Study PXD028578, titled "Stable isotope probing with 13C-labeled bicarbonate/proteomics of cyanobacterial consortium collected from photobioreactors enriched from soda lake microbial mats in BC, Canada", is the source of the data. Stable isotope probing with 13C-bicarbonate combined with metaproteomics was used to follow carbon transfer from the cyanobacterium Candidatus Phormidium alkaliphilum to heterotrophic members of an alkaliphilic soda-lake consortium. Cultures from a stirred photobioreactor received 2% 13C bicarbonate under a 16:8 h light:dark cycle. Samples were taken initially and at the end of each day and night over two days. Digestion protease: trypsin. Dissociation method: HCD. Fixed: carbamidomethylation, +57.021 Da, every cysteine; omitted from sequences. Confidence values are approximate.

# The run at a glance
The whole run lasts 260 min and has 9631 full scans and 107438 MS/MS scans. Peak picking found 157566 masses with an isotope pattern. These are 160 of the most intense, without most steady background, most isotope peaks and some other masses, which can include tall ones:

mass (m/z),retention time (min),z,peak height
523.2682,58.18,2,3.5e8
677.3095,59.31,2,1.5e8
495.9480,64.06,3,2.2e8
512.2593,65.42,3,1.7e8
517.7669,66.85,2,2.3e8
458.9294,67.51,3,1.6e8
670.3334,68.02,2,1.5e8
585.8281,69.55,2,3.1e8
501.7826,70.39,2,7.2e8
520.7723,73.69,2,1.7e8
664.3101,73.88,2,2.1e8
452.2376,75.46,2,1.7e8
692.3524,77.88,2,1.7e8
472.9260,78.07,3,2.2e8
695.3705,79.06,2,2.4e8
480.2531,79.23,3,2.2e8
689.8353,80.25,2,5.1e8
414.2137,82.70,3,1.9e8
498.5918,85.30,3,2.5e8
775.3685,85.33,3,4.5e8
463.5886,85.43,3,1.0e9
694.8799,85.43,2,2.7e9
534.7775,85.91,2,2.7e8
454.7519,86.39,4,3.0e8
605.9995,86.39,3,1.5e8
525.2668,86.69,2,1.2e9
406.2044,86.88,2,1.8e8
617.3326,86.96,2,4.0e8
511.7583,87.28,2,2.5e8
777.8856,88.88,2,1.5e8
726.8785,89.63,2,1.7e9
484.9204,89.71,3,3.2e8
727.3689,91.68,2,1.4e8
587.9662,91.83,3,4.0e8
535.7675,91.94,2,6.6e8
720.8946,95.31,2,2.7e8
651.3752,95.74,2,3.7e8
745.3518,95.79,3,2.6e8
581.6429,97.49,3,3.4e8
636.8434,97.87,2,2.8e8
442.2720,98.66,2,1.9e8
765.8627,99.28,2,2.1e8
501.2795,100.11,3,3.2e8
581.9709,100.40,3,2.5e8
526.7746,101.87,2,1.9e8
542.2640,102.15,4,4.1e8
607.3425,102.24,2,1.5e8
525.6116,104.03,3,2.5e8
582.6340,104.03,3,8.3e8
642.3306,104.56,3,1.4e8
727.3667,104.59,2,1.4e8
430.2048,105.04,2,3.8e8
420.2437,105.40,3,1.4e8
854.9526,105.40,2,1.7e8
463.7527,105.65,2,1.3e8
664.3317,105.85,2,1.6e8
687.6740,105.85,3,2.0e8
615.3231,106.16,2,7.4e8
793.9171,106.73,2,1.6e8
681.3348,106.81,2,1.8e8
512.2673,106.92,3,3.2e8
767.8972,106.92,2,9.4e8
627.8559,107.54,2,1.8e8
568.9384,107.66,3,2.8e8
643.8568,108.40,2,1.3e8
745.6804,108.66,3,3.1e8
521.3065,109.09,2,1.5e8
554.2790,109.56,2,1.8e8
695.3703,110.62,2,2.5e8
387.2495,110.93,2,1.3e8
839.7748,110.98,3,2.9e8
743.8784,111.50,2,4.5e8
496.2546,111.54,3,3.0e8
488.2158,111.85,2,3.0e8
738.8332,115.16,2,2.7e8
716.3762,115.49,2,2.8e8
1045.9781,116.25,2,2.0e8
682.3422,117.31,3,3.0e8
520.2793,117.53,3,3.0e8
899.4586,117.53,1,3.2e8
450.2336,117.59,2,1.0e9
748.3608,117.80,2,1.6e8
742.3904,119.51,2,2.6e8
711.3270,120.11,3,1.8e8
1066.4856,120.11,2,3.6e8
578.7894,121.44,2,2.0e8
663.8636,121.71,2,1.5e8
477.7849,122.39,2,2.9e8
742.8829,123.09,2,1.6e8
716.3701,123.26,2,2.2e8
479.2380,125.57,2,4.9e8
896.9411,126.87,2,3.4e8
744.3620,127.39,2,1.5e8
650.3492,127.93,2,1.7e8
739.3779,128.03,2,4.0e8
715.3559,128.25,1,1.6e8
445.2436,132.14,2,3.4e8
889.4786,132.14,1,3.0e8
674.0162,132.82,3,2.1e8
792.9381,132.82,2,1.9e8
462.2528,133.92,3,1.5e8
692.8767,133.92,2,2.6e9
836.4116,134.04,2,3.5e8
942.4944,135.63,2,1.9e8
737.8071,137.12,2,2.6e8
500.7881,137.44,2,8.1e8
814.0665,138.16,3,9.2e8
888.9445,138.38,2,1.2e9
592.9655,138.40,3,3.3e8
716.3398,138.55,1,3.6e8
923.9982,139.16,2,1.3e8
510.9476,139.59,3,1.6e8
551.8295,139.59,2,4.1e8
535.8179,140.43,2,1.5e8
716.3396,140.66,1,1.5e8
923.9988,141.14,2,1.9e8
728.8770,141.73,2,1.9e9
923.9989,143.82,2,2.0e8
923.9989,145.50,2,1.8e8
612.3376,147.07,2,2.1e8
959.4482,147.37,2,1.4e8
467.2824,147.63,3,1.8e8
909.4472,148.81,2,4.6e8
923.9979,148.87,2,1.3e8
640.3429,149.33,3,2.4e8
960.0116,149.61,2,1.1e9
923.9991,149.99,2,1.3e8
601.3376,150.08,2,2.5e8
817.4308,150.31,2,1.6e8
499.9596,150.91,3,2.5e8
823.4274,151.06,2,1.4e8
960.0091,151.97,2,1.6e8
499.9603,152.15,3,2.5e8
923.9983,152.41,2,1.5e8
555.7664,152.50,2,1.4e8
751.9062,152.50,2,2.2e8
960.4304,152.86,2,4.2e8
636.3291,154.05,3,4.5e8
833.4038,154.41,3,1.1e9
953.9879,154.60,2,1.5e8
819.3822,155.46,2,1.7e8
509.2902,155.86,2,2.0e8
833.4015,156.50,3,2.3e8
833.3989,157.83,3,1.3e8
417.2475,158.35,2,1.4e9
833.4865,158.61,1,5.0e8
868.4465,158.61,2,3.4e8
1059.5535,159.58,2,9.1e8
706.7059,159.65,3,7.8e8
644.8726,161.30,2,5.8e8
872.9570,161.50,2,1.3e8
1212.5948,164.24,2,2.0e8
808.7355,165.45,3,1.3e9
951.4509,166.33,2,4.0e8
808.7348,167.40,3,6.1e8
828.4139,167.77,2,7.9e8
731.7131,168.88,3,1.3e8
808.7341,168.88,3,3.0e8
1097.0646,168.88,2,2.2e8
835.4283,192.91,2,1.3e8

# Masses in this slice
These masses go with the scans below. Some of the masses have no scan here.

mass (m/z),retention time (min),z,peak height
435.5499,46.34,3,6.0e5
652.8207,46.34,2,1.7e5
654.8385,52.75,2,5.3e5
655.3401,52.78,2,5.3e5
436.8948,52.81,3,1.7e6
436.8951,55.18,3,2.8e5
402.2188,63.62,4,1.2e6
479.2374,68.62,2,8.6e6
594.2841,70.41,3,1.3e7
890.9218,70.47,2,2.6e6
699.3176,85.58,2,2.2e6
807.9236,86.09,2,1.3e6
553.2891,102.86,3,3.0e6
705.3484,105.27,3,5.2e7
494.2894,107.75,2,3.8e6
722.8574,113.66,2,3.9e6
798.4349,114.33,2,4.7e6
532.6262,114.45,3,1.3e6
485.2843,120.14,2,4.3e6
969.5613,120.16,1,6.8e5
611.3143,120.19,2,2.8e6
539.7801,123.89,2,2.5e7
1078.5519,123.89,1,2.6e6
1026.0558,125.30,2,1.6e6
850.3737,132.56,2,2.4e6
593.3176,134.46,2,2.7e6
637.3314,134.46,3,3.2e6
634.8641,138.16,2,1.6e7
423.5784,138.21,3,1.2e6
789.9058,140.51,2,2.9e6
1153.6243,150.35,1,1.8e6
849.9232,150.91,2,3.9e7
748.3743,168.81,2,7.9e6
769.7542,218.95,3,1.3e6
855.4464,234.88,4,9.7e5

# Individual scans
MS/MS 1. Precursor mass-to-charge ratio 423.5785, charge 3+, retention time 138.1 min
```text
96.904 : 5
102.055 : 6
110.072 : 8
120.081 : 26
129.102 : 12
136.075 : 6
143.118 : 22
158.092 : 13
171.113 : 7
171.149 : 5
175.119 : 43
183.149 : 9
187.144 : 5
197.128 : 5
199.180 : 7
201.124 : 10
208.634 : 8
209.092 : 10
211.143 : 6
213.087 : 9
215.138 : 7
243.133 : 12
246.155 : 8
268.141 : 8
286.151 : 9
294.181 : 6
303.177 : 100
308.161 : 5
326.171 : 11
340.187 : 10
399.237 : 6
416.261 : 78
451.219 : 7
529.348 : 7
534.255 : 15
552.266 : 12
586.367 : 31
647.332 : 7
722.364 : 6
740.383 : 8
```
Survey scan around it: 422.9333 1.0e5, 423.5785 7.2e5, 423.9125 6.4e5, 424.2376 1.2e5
Proposed peptide: EPIETIGIIGAR
Chance of being right: 0.99
Lower-ranked matches: none close
Ion assignments: 303.177: y3, 416.261: y4, 175.119: y1, 586.367: y6, 143.118: internal-IG-CO, 158.092: y1-NH3, 243.133: internal-IE, 552.266: b5-H2O, 209.092: b2-H2O, 340.187: b3, 183.149: internal-PI-CO, 286.151: y3-NH3, 740.383: b7, 208.634: y4^2, 246.155: y2, 451.219: b4-H2O, 529.348: y5, 171.113: internal-IG, 215.138: internal-TI, 211.143: internal-PI, 399.237: y4-NH3, 102.055: a1, 197.128: internal-TI-H2O, 187.144: internal-TI-CO

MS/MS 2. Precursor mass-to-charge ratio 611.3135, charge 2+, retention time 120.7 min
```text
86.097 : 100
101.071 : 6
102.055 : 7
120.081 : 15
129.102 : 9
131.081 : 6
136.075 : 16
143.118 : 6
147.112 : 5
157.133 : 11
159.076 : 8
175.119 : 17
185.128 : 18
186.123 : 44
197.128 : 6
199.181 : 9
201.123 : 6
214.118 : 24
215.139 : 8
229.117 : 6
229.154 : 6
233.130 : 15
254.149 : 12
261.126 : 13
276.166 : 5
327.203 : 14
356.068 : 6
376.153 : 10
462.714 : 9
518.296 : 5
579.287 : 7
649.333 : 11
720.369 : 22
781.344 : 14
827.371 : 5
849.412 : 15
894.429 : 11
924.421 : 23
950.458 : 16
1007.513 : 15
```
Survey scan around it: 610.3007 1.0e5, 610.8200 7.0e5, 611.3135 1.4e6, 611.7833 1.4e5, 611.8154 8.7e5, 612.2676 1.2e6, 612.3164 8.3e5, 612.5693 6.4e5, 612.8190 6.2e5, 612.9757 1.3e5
Proposed peptide: ASLTEAMELTR
Chance of being right: 0.99
Lower-ranked matches: none close
Ion assignments: 86.097: immonium L/I, 720.369: y6, 175.119: y1, 950.458: y8, 849.412: y7, 254.149: b3-H2O, 649.333: y5, 159.076: b2, 102.055: immonium E, 131.081: a2, 518.296: y4, 276.166: y2

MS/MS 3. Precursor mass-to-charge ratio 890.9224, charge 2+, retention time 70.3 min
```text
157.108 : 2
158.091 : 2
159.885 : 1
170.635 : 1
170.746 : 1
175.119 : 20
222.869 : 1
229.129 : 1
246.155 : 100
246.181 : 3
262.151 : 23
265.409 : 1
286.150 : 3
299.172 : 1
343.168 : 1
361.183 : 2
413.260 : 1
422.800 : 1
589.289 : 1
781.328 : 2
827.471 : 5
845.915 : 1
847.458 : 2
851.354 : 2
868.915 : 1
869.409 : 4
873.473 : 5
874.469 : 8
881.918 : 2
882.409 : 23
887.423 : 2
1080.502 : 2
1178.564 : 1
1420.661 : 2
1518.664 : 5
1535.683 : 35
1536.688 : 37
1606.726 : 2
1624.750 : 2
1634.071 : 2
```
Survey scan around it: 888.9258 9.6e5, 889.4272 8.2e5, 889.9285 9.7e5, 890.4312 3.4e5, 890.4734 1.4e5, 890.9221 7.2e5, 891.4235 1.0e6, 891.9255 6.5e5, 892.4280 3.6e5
Proposed peptide: RECYATIGQVGNADAR
Chance of being right: 0.99
Lower-ranked matches: none close
Ion assignments: 246.155: y2, 1536.688: b14 M+1, 1535.683: b14, 882.409: prec-NH3^2, 175.119: y1, 1518.664: b14-NH3, 286.150: b2, 158.091: y1-NH3, 1606.726: b15, 881.918: prec-H2O^2, 887.423: y9, 1624.750: y15, 157.108: y1-H2O, 781.328: b6, 1420.661: b13, 361.183: y3, 229.129: y2-NH3, 299.172: internal-IGQ, 1178.564: b10, 343.168: y3-H2O

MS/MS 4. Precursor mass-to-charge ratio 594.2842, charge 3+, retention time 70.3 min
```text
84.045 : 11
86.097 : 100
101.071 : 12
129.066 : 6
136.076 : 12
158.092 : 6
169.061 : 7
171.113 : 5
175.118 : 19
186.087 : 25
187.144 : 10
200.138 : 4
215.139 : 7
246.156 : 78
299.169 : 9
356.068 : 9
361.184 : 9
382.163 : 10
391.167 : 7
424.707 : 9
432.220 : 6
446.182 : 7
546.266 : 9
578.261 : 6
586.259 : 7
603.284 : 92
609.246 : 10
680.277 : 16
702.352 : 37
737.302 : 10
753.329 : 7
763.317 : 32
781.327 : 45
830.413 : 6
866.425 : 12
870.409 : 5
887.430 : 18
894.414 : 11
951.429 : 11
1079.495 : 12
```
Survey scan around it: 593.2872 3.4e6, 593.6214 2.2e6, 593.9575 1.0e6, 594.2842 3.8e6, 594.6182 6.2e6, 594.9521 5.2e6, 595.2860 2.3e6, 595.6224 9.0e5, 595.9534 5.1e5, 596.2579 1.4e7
Same neutral mass as scan 3, in a different charge state and at about the same time. The peaks in common include that scan's b6, y1, y2, y3 and y9.
Proposed peptide: RECYATIGQVGNADAR
Chance of being right: 0.99
Lower-ranked matches: none close
Ion assignments: 86.097: immonium L/I, 603.284: y6, 246.156: y2, 781.327: b6, 702.352: y7, 763.317: b6-H2O, 186.087: internal-GQ, 175.118: y1, 887.430: y9, 680.277: b5, 1079.495: b9, 136.076: immonium Y, 101.071: immonium Q, 84.045: immonium E-H2O, 894.414: b7, 951.429: b8, 609.246: b4, 187.144: internal-TI-CO, 382.163: b6-H2O^2, 361.184: y3, 299.169: internal-IGQ, 546.266: y5, 753.329: a6, 586.259: y6-NH3, 446.182: b3, 391.167: b6^2, 215.139: internal-TI, 432.220: y4, 830.413: y8, 158.092: y1-NH3, 171.113: internal-IG, 870.409: y9-NH3

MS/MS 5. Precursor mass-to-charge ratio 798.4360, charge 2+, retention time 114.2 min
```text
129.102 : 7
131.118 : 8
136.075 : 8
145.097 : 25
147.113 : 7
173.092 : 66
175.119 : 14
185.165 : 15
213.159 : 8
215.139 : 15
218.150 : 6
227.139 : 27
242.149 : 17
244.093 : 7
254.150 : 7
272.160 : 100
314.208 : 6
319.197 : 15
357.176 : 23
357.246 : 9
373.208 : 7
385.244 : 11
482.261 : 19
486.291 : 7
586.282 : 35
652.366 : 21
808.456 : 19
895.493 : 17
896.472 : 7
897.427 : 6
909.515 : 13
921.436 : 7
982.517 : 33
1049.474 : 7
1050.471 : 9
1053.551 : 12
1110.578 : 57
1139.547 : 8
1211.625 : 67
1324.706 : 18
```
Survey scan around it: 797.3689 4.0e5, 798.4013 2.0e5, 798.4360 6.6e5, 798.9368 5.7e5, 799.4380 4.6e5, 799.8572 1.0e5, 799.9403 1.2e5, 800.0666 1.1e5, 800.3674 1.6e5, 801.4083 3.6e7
Proposed peptide: TAVITGASSGVGLYTAK
Chance of being right: 0.99
Lower-ranked matches: none close
Ion assignments: 272.160: b3, 1211.625: y13, 173.092: b2, 1110.578: y12, 982.517: y10, 145.097: a2, 652.366: y6, 808.456: y8, 482.261: y4, 1324.706: y14, 895.493: y9, 215.139: internal-IT, 185.165: internal-VI-CO, 319.197: y3, 1053.551: y11, 385.244: b4, 357.246: a4, 213.159: internal-VI, 136.075: immonium Y, 129.102: y1-H2O, 254.150: b3-H2O, 486.291: b5, 147.113: y1, 314.208: internal-VIT, 218.150: y2

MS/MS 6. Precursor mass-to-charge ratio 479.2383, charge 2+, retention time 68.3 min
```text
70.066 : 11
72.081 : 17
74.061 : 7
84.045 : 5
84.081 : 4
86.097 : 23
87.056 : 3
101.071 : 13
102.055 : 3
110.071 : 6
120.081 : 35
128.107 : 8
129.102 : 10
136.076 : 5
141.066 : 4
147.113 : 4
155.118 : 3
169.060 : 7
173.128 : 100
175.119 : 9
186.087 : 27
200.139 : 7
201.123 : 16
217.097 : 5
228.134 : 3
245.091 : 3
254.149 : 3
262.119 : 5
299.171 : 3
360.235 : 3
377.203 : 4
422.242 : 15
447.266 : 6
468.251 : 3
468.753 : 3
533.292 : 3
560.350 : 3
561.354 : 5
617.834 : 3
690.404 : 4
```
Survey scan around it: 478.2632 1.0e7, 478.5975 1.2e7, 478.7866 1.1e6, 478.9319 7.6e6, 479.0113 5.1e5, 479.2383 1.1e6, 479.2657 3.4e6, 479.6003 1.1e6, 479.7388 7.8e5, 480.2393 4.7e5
Proposed peptide: FNYGVTEK
Chance of being right: 0.99
Lower-ranked matches: none close
Ion assignments: 120.081: immonium F, 72.081: immonium V, 129.102: y1-H2O, 74.061: immonium T, 84.045: immonium E-H2O, 262.119: b2, 136.076: immonium Y, 84.081: immonium K-NH3, 147.113: y1, 377.203: y3, 533.292: y5, 102.055: immonium E, 245.091: b2-NH3, 87.056: immonium N

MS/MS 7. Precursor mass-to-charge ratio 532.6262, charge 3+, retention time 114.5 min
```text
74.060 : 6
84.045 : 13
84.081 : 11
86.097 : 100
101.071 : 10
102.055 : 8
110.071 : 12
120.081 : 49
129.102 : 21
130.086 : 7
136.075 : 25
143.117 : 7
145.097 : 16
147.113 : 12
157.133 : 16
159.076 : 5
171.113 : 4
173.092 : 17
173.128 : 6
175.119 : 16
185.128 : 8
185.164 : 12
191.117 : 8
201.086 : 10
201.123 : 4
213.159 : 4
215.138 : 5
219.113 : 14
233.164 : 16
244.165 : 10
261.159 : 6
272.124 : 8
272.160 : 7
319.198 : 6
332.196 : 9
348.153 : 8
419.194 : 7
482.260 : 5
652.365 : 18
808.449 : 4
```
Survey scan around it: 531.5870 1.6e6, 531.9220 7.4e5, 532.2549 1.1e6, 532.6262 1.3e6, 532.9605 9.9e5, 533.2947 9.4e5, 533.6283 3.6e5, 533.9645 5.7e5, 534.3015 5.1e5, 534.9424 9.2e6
Same neutral mass as scan 5, in a different charge state and at about the same time. The peaks in common include that scan's b2, b3, y1, y3, y4, y6 and y8.
Proposed peptide: TAVITGASSGVGLYTAK
Chance of being right: 0.90
Lower-ranked matches: none close
Ion assignments: 86.097: immonium L/I, 136.075: immonium Y, 129.102: y1-H2O, 652.365: y6, 173.092: b2, 145.097: a2, 185.164: internal-VI-CO, 147.113: y1, 84.081: immonium K-NH3, 244.165: a3, 143.117: internal-AV-CO, 272.160: b3, 130.086: y1-NH3, 74.060: y1^2, 319.198: y3, 215.138: internal-IT, 482.260: y4, 159.076: internal-TG, 201.123: y2-NH3, 171.113: internal-AV, 808.449: y8, 213.159: internal-VI

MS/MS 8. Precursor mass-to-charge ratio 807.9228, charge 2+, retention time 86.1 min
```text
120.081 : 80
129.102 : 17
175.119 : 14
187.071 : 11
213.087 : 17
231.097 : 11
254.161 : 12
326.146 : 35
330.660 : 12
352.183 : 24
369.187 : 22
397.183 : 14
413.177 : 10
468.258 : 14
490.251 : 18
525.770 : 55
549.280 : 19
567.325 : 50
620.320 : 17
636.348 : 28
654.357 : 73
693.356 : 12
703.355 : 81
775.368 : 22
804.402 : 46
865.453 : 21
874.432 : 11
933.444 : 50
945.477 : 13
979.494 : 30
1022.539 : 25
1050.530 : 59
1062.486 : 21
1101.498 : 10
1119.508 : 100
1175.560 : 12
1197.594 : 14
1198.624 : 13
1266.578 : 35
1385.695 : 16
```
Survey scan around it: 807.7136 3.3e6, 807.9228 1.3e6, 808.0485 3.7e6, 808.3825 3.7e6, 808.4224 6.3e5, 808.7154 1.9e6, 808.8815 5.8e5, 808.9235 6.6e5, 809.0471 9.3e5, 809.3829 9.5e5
Proposed peptide: KTPLTEAVAAADSQGR
Chance of being right: 0.90
Lower-ranked matches: none close
Ion assignments: 775.368: y8, 1385.695: y14, 175.119: y1, 945.477: y10, 693.356: y14^2, 1175.560: y12, 874.432: y9

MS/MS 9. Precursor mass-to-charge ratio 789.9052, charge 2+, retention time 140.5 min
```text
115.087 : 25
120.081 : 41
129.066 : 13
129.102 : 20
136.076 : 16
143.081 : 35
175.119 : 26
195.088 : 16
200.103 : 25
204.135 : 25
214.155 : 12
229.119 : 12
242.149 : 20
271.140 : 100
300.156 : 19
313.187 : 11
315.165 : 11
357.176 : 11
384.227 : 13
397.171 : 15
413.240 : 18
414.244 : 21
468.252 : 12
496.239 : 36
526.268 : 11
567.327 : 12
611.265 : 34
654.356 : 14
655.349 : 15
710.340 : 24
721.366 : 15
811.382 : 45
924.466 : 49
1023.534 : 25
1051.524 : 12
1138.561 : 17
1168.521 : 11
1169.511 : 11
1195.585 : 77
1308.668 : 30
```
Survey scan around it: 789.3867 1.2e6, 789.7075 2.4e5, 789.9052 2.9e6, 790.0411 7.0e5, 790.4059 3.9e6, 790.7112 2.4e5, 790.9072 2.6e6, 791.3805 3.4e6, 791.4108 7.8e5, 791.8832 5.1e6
Proposed peptide: AAQLGDVLTVDYEGK
Chance of being right: 0.99
Lower-ranked matches: none close
Ion assignments: 271.140: b3, 1195.585: y11, 924.466: y8, 811.382: y7, 496.239: y4, 143.081: b2, 611.265: y5, 1308.668: y12, 115.087: a2, 200.103: internal-AQ, 204.135: y2, 1023.534: y9, 710.340: y6, 242.149: internal-QL, 129.102: y1-H2O, 1138.561: y10, 136.076: immonium Y, 384.227: b4, 214.155: internal-QL-CO, 315.165: y3-H2O, 313.187: internal-AQL

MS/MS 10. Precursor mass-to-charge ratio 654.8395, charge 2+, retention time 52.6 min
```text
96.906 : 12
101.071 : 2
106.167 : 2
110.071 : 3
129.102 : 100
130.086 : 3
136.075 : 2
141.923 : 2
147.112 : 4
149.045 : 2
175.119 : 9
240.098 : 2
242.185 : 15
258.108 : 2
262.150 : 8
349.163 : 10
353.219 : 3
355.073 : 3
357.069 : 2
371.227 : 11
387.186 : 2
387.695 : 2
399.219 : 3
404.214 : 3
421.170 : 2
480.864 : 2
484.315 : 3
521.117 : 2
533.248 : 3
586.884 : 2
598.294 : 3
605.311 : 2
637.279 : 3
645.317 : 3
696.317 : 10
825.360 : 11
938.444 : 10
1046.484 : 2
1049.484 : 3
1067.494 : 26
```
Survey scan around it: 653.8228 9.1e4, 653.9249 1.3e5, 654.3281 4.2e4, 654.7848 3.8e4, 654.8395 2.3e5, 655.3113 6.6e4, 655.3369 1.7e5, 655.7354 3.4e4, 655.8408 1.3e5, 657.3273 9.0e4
Proposed peptide: LKEIEYEQEK
Chance of being right: 0.99
Lower-ranked matches: none close
Ion assignments: 129.102: y1-H2O, 1067.494: y8, 242.185: b2, 371.227: b3, 825.360: y6, 696.317: y5, 938.444: y7, 147.112: y1, 1049.484: y8-H2O, 598.294: y9^2, 353.219: b3-H2O, 484.315: b4, 404.214: y3, 130.086: y1-NH3, 101.071: immonium Q, 421.170: internal-YEQ, 136.075: immonium Y, 387.186: y3-NH3

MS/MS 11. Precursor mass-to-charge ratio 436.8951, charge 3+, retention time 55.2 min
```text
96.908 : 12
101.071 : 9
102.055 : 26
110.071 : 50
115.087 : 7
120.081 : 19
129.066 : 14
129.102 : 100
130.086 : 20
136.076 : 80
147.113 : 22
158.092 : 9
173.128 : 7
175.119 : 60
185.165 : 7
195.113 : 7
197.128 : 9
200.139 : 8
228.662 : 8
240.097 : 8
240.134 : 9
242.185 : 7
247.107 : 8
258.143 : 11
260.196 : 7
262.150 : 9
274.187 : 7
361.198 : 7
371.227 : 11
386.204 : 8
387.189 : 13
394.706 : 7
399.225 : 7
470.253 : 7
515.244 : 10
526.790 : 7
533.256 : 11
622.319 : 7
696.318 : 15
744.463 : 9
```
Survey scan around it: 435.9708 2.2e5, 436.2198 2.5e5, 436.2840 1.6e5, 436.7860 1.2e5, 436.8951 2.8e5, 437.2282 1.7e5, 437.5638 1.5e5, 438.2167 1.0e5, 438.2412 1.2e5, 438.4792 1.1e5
Same neutral mass as scan 10, at another charge, but 3 min later. Shared peaks include scan 10's b2, b3, y1 and y5.
Proposed peptide: LKEIEYEQEK
Chance of being right: 0.99
Lower-ranked matches: none close
Ion assignments: 129.102: y1-H2O, 136.076: immonium Y, 102.055: immonium E, 147.113: y1, 130.086: y1-NH3, 696.318: y5, 387.189: y3-NH3, 258.143: y2-H2O, 533.256: y4, 371.227: b3, 515.244: y4-H2O, 101.071: immonium Q, 386.204: y3-H2O, 242.185: b2

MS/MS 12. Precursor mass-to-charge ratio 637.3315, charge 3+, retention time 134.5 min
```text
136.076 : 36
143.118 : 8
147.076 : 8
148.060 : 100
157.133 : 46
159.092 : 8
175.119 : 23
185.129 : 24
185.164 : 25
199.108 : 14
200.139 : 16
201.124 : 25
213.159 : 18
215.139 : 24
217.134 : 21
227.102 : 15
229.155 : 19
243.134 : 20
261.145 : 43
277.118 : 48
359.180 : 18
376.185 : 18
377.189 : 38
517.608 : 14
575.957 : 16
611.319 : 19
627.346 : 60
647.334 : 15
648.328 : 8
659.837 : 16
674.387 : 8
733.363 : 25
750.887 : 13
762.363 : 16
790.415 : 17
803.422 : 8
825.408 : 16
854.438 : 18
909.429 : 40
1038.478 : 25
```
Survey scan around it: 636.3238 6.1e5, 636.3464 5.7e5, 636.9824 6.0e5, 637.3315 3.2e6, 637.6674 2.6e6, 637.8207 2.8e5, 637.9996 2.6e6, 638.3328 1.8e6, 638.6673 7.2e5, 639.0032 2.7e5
Proposed peptide: unassigned

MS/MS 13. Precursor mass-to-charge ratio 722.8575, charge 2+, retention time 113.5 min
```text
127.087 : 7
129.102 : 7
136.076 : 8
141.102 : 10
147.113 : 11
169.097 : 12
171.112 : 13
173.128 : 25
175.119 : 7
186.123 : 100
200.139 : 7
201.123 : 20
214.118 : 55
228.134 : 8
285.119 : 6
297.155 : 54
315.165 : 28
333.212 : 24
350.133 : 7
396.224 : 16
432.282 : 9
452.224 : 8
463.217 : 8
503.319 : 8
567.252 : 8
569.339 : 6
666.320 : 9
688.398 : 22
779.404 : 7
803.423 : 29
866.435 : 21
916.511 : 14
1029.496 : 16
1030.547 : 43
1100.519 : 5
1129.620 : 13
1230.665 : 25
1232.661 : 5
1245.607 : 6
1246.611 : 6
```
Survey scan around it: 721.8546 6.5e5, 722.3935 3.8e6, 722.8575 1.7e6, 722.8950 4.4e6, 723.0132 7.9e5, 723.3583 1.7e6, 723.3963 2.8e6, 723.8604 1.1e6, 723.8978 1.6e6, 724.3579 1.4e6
Proposed peptide: LSGSAYSLVDYNR
Chance of being right: 0.99
Lower-ranked matches: none close
Ion assignments: 173.128: a2, 866.435: y7, 201.123: b2, 1029.496: y8, 666.320: b7, 136.076: immonium Y, 452.224: y3, 567.252: y4, 175.119: y1, 779.404: b8, 1100.519: y9
Further peaks fit a co-eluting peptide: NVTVNLDGQAVSVK (2+, m/z 722.39): 147.113: y1, 214.118: b2, 315.165: b3, 333.212: y3, 432.282: y4, 503.319: y5, 688.398: y7, 803.423: y8, 916.511: y9, 1030.547: y10, 1129.620: y11, 1230.665: y12

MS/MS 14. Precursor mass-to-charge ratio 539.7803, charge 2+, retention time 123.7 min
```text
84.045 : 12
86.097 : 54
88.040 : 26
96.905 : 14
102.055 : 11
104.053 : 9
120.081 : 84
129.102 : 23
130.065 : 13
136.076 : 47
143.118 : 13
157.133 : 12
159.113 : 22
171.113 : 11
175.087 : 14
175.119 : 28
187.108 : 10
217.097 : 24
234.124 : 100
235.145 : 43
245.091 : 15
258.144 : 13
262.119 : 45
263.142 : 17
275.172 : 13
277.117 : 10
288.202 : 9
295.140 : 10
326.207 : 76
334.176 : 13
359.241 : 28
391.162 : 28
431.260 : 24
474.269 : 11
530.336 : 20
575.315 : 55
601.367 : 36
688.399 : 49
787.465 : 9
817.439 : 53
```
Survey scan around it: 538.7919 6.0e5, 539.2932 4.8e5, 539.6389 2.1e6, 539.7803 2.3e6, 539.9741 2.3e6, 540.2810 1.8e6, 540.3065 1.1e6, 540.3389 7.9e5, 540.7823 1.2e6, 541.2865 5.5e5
Proposed peptide: NFEITDAIR
Chance of being right: 0.99
Lower-ranked matches: none close
Ion assignments: 234.124: a2, 120.081: immonium F, 575.315: y5, 86.097: immonium L/I, 817.439: y7, 688.399: y6, 262.119: b2, 391.162: b3, 359.241: y3, 175.119: y1, 88.040: immonium D, 245.091: b2-NH3, 84.045: immonium E-H2O, 474.269: y4, 102.055: immonium E, 277.117: internal-FE, 288.202: y2

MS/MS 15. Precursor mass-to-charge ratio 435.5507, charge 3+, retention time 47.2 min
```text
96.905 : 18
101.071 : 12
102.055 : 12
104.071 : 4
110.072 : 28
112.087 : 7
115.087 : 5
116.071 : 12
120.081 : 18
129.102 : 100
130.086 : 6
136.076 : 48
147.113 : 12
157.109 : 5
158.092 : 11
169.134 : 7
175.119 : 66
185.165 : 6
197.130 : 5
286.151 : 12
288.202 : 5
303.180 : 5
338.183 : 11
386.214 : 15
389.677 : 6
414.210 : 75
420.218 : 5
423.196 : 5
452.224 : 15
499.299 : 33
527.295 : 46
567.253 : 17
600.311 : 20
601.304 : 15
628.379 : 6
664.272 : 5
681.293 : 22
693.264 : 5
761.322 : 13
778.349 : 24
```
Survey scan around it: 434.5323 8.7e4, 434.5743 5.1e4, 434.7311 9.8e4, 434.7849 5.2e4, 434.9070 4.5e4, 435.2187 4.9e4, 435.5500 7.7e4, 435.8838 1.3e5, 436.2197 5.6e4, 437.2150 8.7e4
Proposed peptide: REQLPNDNYR
Chance of being right: 0.99
Lower-ranked matches: none close
Ion assignments: 414.210: b3, 175.119: y1, 136.076: immonium Y, 527.295: b4, 499.299: a4, 778.349: y6, 681.293: y5, 567.253: y4, 386.214: a3, 452.224: y3, 761.322: y6-NH3, 101.071: immonium Q, 286.151: b2, 102.055: immonium E, 158.092: y1-NH3, 338.183: y2, 112.087: immonium R-NH3, 389.677: y6^2, 664.272: y5-NH3, 157.109: y1-H2O

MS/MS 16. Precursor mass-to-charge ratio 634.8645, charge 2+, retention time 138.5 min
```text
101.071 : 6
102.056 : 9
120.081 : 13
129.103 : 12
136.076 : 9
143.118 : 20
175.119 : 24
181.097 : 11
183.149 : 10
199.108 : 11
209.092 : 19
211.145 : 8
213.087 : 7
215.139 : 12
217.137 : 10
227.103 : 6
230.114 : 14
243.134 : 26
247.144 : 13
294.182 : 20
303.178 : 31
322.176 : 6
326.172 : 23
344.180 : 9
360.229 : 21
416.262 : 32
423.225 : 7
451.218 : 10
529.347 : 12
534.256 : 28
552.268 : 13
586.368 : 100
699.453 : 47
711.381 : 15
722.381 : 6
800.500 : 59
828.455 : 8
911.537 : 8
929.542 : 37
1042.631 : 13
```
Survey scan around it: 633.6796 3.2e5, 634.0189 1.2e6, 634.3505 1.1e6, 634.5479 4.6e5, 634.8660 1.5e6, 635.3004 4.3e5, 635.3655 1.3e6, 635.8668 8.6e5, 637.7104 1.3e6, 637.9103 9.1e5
Same neutral mass as scan 1, at another charge and at about the same time. Recurring here: that scan's y1, y3, y4, y5 and y6.
Proposed peptide: EPIETIGIIGAR
Chance of being right: 0.99
Lower-ranked matches: none close
Ion assignments: 586.368: y6, 800.500: y8, 699.453: y7, 929.542: y9, 416.262: y4, 303.178: y3, 243.134: internal-IE, 175.119: y1, 326.172: internal-IET-H2O, 209.092: b2-H2O, 1042.631: y10, 552.268: b5-H2O, 529.347: y5, 215.139: internal-TI, 199.108: a2, 183.149: internal-PI-CO, 451.218: b4-H2O, 102.056: a1, 344.180: internal-IET, 211.145: internal-PI, 911.537: y9-H2O, 227.103: b2, 322.176: b3-H2O

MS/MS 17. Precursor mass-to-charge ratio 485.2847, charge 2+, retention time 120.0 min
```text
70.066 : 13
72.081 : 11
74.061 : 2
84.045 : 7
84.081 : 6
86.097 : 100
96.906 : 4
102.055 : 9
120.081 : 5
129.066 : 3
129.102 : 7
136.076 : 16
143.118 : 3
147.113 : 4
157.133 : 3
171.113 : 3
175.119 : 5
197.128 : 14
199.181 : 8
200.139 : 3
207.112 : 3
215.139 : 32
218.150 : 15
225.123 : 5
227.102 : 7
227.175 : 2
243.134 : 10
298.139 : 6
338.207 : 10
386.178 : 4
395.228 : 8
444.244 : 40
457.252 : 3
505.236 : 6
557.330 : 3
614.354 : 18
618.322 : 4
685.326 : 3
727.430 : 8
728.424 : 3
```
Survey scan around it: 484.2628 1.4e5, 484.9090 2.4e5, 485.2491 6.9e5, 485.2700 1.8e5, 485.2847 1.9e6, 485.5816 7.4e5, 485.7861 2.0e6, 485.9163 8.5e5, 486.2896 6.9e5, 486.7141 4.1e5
Proposed peptide: ELLGLPEAK
Chance of being right: 0.99
Lower-ranked matches: none close
Ion assignments: 86.097: immonium L/I, 444.244: y4, 215.139: a2, 614.354: y6, 218.150: y2, 70.066: immonium P, 243.134: b2, 338.207: b3-H2O, 102.055: a1, 199.181: internal-LL-CO, 727.430: y7, 395.228: b4-H2O, 84.045: immonium E-H2O, 227.102: internal-PE, 129.102: y1-H2O, 298.139: internal-PEA, 84.081: immonium K-NH3, 225.123: b2-H2O, 147.113: y1, 143.118: internal-LG-CO, 557.330: y5, 171.113: internal-LG, 200.139: y2-H2O, 227.175: internal-LL

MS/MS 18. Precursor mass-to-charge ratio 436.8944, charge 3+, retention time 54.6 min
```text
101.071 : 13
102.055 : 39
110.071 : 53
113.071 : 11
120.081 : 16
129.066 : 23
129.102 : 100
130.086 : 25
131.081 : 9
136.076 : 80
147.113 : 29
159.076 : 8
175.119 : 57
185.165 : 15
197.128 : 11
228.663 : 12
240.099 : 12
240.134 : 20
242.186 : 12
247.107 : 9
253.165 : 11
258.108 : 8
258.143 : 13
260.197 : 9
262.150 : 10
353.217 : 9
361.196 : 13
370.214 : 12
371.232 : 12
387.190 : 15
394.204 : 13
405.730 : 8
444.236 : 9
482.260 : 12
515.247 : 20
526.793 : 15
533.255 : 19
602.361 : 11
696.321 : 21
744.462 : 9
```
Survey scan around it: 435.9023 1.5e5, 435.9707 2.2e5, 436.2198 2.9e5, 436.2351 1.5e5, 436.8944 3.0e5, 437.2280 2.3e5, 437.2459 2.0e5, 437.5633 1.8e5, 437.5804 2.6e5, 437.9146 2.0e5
The same precursor as scan 11. The peaks in common include scan 11's b2, b3, y1, y4 and y5.
Proposed peptide: LKEIEYEQEK
Chance of being right: 0.99
Lower-ranked matches: none close
Ion assignments: 129.102: y1-H2O, 136.076: immonium Y, 102.055: immonium E, 147.113: y1, 130.086: y1-NH3, 696.321: y5, 515.247: y4-H2O, 533.255: y4, 387.190: y3-NH3, 258.143: y2-H2O, 101.071: immonium Q, 371.232: b3, 242.186: b2, 353.217: b3-H2O

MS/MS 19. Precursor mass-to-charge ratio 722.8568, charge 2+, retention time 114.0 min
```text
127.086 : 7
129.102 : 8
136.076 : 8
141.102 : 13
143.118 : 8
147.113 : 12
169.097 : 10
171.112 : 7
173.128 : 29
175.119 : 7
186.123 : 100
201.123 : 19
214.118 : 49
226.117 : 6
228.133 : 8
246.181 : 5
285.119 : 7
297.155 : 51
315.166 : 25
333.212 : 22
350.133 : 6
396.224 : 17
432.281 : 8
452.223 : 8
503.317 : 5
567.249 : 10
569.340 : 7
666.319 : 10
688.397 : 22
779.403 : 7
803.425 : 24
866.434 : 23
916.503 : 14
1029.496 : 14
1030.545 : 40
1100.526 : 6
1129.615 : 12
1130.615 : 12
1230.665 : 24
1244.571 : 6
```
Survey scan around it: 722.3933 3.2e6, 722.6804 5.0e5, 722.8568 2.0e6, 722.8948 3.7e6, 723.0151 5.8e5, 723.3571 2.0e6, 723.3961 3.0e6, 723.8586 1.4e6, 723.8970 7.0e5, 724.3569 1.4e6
The same precursor as scan 13. Shared peaks include that scan's b2, y1, y3, y4, y7, y8 and y9.
Proposed peptide: LSGSAYSLVDYNR
Chance of being right: 0.99
Lower-ranked matches: none close
Ion assignments: 173.128: a2, 866.434: y7, 201.123: b2, 1029.496: y8, 567.249: y4, 452.223: y3, 136.076: immonium Y, 175.119: y1, 1100.526: y9, 1244.571: y11
Further peaks fit a co-eluting peptide: NVTVNLDGQAVSVK (2+, m/z 722.39): 147.113: y1, 214.118: b2, 246.181: y2, 315.166: b3, 333.212: y3, 432.281: y4, 503.317: y5, 688.397: y7, 803.425: y8, 916.503: y9, 1030.545: y10, 1129.615: y11, 1230.665: y12

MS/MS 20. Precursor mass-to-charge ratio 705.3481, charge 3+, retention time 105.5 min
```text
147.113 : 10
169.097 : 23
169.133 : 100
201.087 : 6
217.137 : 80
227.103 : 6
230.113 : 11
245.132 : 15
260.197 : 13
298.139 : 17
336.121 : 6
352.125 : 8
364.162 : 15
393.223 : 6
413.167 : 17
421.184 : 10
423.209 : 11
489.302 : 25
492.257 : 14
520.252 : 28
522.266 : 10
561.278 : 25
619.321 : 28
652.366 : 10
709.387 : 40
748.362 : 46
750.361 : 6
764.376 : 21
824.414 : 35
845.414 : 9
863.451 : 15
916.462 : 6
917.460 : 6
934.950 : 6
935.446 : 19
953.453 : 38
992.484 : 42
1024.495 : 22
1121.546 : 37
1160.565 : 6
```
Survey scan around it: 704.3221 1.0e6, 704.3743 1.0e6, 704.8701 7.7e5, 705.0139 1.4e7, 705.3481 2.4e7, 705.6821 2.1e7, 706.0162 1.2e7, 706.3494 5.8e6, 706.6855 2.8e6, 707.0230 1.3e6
Proposed peptide: no reliable match

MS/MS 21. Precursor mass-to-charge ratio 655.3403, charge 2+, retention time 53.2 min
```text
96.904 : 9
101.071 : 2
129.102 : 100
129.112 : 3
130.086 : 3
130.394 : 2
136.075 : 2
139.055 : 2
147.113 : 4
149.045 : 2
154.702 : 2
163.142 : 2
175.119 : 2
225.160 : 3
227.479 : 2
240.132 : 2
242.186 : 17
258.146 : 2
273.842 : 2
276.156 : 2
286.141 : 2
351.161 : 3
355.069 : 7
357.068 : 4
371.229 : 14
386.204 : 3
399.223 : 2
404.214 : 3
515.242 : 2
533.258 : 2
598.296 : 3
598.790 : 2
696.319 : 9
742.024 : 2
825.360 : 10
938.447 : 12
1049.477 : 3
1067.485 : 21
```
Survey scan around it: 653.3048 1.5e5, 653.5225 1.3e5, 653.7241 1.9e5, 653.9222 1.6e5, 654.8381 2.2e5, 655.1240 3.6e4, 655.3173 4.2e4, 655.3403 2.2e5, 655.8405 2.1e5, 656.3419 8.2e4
Proposed peptide: LKEIEYEQEK as its M+1 isotope
Chance of being right: 0.99
Lower-ranked matches: none close
Ion assignments: 129.102: y1-H2O, 1067.485: y8, 242.186: b2, 371.229: b3, 938.447: y7, 825.360: y6, 696.319: y5, 147.113: y1, 1049.477: y8-H2O, 225.160: b2-NH3, 598.296: y9^2, 386.204: y3-H2O, 404.214: y3, 130.086: y1-NH3, 276.156: y2, 258.146: y2-H2O, 136.075: immonium Y, 101.071: immonium Q, 533.258: y4, 515.242: y4-H2O

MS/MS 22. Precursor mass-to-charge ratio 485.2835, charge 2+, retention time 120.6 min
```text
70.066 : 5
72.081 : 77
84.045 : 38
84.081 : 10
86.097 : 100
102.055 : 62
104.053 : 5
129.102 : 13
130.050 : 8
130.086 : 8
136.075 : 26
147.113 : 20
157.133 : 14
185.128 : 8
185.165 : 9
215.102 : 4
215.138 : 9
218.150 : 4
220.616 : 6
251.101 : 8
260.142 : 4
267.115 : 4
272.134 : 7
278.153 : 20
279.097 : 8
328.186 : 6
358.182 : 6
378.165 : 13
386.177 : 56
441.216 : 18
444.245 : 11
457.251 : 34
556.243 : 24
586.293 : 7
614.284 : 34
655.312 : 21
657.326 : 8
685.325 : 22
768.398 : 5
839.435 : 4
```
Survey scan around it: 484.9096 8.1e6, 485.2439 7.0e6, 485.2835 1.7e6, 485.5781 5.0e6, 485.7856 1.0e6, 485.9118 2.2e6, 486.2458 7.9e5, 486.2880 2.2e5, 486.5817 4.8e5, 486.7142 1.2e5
The same precursor as scan 17. Shared peaks include scan 17's y1, y2 and y4.
Proposed peptide: ELLGLPEAK
Chance of being right: 0.90
Lower-ranked matches: none close
Ion assignments: 86.097: immonium L/I, 102.055: a1, 84.045: immonium E-H2O, 147.113: y1, 129.102: y1-H2O, 444.245: y4, 84.081: immonium K-NH3, 215.138: a2, 130.086: y1-NH3, 70.066: immonium P, 218.150: y2
Further peaks fit a co-eluting peptide: RDNVEALVDYMK (3+, m/z 484.91): 272.134: b2, 278.153: y2, 386.177: b3, 441.216: y3, 556.243: y4, 655.312: y5, 685.325: b6, 768.398: y6, 839.435: y7

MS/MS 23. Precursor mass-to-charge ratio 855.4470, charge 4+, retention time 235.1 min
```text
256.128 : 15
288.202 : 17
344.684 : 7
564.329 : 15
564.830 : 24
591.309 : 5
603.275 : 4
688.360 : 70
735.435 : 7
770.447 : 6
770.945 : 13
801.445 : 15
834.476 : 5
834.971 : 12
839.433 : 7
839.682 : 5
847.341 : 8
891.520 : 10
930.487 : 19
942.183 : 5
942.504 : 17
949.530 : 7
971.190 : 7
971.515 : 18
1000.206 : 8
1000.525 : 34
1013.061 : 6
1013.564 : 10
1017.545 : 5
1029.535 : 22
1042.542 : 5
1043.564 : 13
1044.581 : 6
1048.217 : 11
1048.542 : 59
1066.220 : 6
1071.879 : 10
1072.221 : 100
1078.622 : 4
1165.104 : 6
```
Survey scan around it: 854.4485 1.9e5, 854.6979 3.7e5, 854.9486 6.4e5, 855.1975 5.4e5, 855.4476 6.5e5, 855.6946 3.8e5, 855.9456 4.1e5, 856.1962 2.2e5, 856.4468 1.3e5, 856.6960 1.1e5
Proposed peptide: GMYPTLAGLIVQNAPYDKVEDVLEIPSLSER as its M+1 isotope
Chance of being right: 0.55
Lower-ranked matches: none close
Ion assignments: 688.360: y6, 930.487: y8, 801.445: y7, 1043.564: y9, 344.684: y6^2, 1017.545: b10, 591.309: y5

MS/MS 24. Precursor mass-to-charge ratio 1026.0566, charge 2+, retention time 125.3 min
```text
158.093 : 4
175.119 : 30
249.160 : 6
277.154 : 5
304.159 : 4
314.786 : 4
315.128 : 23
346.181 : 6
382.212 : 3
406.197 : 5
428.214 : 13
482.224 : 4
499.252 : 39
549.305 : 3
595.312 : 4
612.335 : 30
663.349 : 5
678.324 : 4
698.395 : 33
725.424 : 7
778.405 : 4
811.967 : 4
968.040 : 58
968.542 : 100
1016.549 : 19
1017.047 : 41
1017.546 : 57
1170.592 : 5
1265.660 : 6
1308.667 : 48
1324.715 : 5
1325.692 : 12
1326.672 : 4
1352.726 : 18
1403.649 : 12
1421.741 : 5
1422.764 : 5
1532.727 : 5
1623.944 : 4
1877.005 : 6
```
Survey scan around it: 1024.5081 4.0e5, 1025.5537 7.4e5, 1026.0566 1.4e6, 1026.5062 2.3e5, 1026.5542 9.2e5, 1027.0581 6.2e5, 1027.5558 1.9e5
Proposed peptide: DAQIAIIPSASREPAAIGNR as its M+1 isotope
Chance of being right: 0.90
Lower-ranked matches: none close
Ion assignments: 968.542: y19^2 M+1, 968.040: y19^2, 1017.546: prec-NH3^2 M+1, 1308.667: y13-NH3, 1017.047: prec-NH3^2, 499.252: b5, 698.395: y7, 612.335: b6, 175.119: y1, 315.128: b3, 1016.549: prec-H2O^2, 1352.726: b13, 428.214: b4, 1325.692: y13, 725.424: b7, 346.181: y3, 1421.741: y14-NH3, 663.349: y13^2, 1324.715: a13, 482.224: b5-NH3, 158.093: y1-NH3, 595.312: b6-NH3

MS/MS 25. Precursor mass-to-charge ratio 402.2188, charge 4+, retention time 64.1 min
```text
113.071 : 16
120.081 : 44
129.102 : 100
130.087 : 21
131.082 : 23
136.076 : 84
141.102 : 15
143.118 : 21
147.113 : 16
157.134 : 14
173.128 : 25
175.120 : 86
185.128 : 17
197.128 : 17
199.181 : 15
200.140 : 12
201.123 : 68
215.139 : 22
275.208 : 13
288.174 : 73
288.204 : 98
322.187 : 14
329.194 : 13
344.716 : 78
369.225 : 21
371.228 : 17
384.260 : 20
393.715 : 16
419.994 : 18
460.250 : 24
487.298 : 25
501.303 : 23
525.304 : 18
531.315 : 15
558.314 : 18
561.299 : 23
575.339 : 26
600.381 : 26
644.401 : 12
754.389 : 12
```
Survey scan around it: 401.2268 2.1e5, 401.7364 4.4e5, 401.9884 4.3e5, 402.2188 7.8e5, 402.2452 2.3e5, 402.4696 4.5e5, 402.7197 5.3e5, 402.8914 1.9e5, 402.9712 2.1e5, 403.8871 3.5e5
Proposed peptide: no confident match

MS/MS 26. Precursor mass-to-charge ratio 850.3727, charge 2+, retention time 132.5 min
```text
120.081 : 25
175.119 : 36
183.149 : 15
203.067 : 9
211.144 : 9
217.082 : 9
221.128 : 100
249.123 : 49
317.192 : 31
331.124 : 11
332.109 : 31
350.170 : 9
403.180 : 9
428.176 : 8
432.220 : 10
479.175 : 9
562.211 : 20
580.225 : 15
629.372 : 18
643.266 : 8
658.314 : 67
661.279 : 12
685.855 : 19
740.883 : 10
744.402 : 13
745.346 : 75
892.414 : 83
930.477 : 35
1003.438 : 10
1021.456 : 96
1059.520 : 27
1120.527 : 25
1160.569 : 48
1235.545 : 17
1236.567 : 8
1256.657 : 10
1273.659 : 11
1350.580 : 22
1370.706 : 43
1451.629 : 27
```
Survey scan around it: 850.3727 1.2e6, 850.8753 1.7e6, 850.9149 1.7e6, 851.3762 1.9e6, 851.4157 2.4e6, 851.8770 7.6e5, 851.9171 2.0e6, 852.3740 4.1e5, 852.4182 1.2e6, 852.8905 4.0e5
Proposed peptide: TFTDDVEFSPEDAAR
Chance of being right: 0.99
Lower-ranked matches: none close
Ion assignments: 221.128: a2, 1021.456: y9, 892.414: y8, 745.346: y7, 658.314: y6, 249.123: b2, 175.119: y1, 332.109: internal-TDD, 317.192: y3, 1451.629: y13, 1120.527: y10, 120.081: immonium F, 1350.580: y12, 562.211: b5-H2O, 1235.545: y11, 580.225: b5, 661.279: b6-H2O, 1003.438: y9-H2O, 432.220: y4, 479.175: internal-FTDD, 350.170: b3, 217.082: internal-TD

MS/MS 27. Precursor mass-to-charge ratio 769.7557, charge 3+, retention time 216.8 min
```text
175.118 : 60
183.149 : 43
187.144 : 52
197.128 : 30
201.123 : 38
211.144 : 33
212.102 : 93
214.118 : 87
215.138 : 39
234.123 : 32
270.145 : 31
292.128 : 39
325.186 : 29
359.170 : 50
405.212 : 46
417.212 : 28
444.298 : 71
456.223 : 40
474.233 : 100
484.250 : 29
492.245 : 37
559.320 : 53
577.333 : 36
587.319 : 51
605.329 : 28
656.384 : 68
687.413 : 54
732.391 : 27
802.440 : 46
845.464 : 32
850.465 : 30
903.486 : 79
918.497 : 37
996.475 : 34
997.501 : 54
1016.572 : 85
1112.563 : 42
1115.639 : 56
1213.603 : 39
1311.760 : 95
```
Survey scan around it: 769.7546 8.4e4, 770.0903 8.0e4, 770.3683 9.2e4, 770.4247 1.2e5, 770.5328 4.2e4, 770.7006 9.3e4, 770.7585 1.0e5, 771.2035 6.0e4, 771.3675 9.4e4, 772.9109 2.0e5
Proposed peptide: LPNFFETFPVVLTDKDGIVR
Chance of being right: 0.90
Lower-ranked matches: none close
Ion assignments: 1311.760: y12, 212.102: internal-PN, 1016.572: y9, 903.486: y8, 656.384: y12^2, 175.118: y1, 1115.639: y10, 687.413: y6, 559.320: y5, 187.144: internal-LT-CO, 359.170: internal-PNF, 802.440: y7, 183.149: a2, 215.138: internal-LT, 918.497: y16^2, 996.475: b8, 211.144: b2, 197.128: internal-PV, 325.186: b3

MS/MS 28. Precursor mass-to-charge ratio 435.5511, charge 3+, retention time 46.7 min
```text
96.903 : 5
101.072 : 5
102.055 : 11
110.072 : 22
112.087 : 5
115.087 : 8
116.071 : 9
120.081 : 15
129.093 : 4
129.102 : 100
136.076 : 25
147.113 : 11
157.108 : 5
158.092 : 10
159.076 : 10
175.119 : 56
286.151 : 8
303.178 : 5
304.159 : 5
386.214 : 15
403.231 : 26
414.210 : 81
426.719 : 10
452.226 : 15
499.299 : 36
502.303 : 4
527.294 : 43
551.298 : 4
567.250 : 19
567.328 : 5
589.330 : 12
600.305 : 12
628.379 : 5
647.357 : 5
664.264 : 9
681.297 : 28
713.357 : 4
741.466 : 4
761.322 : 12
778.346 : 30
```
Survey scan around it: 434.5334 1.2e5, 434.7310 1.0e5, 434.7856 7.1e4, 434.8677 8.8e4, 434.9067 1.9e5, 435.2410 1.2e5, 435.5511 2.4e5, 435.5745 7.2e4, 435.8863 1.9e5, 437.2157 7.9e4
The same precursor as scan 15. Recurring here: that scan's b2, b3, b4, y1, y3, y4, y5 and y6.
Proposed peptide: REQLPNDNYR
Chance of being right: 0.99
Lower-ranked matches: none close
Ion assignments: 414.210: b3, 175.119: y1, 527.294: b4, 499.299: a4, 778.346: y6, 681.297: y5, 136.076: immonium Y, 567.250: y4, 452.226: y3, 386.214: a3, 761.322: y6-NH3, 102.055: immonium E, 158.092: y1-NH3, 664.264: y5-NH3, 286.151: b2, 101.072: immonium Q, 112.087: immonium R-NH3, 157.108: y1-H2O

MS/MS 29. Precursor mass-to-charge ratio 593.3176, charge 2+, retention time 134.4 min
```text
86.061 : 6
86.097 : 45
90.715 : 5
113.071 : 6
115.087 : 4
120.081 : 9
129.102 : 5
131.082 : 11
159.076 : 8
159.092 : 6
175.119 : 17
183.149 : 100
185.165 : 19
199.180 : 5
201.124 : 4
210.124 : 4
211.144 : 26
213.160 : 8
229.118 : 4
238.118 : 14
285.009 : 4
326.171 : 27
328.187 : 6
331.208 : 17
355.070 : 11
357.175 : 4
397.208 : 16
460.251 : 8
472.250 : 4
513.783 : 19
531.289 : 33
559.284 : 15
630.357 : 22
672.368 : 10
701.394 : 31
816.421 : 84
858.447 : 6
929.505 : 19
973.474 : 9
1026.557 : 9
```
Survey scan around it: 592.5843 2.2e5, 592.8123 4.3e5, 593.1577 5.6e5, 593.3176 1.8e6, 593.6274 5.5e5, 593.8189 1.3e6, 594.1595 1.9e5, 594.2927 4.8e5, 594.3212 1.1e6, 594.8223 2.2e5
Proposed peptide: VLDWISPAER
Chance of being right: 0.99
Lower-ranked matches: none close
Ion assignments: 86.097: immonium L/I, 185.165: a2, 175.119: y1, 559.284: y5, 672.368: y6, 973.474: y8, 213.160: b2, 858.447: y7, 328.187: b3, 159.092: immonium W, 472.250: y4

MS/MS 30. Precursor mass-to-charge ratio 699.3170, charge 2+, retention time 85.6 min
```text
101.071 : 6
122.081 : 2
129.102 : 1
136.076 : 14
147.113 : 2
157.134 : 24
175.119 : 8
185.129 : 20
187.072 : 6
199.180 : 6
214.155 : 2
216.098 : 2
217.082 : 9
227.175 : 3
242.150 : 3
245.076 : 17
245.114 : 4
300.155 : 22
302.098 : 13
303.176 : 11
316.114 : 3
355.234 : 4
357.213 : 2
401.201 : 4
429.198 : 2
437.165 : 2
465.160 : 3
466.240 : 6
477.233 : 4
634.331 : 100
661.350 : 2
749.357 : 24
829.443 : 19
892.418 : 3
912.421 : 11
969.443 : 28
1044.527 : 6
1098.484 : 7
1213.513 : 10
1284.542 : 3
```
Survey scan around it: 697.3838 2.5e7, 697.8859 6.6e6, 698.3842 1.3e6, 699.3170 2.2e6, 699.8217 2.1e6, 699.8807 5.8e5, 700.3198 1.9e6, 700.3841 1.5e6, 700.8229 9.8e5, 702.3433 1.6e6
Proposed peptide: LADEGYDPAYGAR
Chance of being right: 0.99
Lower-ranked matches: none close
Ion assignments: 634.331: y6, 969.443: y9, 749.357: y7, 157.134: a2, 300.155: b3, 185.129: b2, 245.076: internal-DE, 136.076: immonium Y, 302.098: internal-DEG, 303.176: y3, 912.421: y8, 1213.513: y11, 217.082: internal-DE-CO, 175.119: y1, 1098.484: y10, 187.072: internal-AD, 466.240: y4, 401.201: a4, 1284.542: y12, 316.114: internal-ADE, 465.160: internal-DEGY, 429.198: b4

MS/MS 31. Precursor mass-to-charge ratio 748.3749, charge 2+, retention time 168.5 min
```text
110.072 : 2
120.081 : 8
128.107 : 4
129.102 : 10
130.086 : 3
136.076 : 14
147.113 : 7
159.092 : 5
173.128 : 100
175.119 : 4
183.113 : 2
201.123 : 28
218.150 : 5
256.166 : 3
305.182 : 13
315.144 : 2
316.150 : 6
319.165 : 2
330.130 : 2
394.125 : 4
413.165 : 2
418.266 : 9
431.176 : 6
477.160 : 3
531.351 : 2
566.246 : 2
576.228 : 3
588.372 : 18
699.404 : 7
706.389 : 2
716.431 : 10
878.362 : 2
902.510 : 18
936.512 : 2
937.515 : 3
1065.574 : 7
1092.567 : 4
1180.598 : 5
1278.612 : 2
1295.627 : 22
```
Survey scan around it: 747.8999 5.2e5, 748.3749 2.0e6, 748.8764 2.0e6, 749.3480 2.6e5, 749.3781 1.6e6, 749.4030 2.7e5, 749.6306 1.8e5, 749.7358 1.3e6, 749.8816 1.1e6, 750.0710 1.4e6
Proposed peptide: TVDDYWQGLLSAK
Chance of being right: 0.99
Lower-ranked matches: none close
Ion assignments: 173.128: a2, 201.123: b2, 1295.627: y11, 588.372: y6, 902.510: y8, 136.076: immonium Y, 305.182: y3, 129.102: y1-H2O, 716.431: y7, 418.266: y4, 699.404: y7-NH3, 147.113: y1, 1065.574: y9, 431.176: b4, 316.150: b3, 159.092: immonium W, 218.150: y2, 1180.598: y10, 394.125: internal-DDY, 130.086: y1-NH3, 576.228: b5-H2O, 315.144: internal-WQ, 413.165: b4-H2O, 183.113: b2-H2O, 531.351: y5, 330.130: internal-VDD, 1278.612: b11

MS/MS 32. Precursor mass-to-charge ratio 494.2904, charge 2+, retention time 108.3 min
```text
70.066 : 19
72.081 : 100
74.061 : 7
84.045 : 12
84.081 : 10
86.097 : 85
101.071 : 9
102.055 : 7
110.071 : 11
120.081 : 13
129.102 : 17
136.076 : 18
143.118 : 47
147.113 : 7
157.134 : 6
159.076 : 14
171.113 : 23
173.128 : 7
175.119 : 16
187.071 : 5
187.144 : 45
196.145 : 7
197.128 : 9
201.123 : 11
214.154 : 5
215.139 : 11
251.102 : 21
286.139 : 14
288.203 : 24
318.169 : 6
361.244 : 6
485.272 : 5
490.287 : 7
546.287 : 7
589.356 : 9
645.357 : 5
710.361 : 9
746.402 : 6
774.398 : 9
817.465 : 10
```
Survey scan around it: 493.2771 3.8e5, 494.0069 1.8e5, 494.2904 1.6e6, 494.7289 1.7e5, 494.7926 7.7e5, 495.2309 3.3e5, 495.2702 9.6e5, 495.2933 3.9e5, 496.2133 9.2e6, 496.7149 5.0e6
Proposed peptide: VADLVETLK
Chance of being right: 0.99
Lower-ranked matches: none close
Ion assignments: 72.081: immonium V, 86.097: immonium L/I, 143.118: a2, 187.144: internal-TL-CO, 171.113: b2, 129.102: y1-H2O, 159.076: internal-AD-CO, 286.139: b3, 84.045: immonium E-H2O, 215.139: internal-TL, 817.465: y7, 84.081: immonium K-NH3, 197.128: internal-TL-H2O, 589.356: y5, 147.113: y1, 490.287: y4, 74.061: immonium T, 102.055: immonium E, 361.244: y3, 187.071: internal-AD

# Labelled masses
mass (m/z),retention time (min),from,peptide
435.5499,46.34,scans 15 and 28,REQLPNDNYR
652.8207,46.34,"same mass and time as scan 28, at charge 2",REQLPNDNYR
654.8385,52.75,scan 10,LKEIEYEQEK
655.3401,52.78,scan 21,LKEIEYEQEK as its M+1 isotope
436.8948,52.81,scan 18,LKEIEYEQEK
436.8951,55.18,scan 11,LKEIEYEQEK
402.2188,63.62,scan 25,unlabelled
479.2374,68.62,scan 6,FNYGVTEK
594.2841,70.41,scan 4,RECYATIGQVGNADAR
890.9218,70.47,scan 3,RECYATIGQVGNADAR
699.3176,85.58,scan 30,LADEGYDPAYGAR
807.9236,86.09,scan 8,KTPLTEAVAAADSQGR
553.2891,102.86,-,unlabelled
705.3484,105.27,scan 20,unlabelled
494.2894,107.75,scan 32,VADLVETLK
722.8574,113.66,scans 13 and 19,LSGSAYSLVDYNR
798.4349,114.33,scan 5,TAVITGASSGVGLYTAK
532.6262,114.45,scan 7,TAVITGASSGVGLYTAK
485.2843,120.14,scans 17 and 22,ELLGLPEAK
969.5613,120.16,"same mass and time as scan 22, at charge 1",ELLGLPEAK
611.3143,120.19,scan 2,ASLTEAMELTR
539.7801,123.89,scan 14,NFEITDAIR
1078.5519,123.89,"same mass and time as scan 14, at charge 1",NFEITDAIR
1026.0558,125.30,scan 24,DAQIAIIPSASREPAAIGNR as its M+1 isotope
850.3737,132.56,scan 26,TFTDDVEFSPEDAAR
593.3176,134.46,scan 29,VLDWISPAER
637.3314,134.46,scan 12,unlabelled
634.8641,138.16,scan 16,EPIETIGIIGAR
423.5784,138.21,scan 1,EPIETIGIIGAR
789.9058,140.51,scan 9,AAQLGDVLTVDYEGK
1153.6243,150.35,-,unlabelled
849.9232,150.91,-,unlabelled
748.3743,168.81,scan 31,TVDDYWQGLLSAK
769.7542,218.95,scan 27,LPNFFETFPVVLTDKDGIVR
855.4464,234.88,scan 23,GMYPTLAGLIVQNAPYDKVEDVLEIPSLSER as its M+1 isotope (uncertain)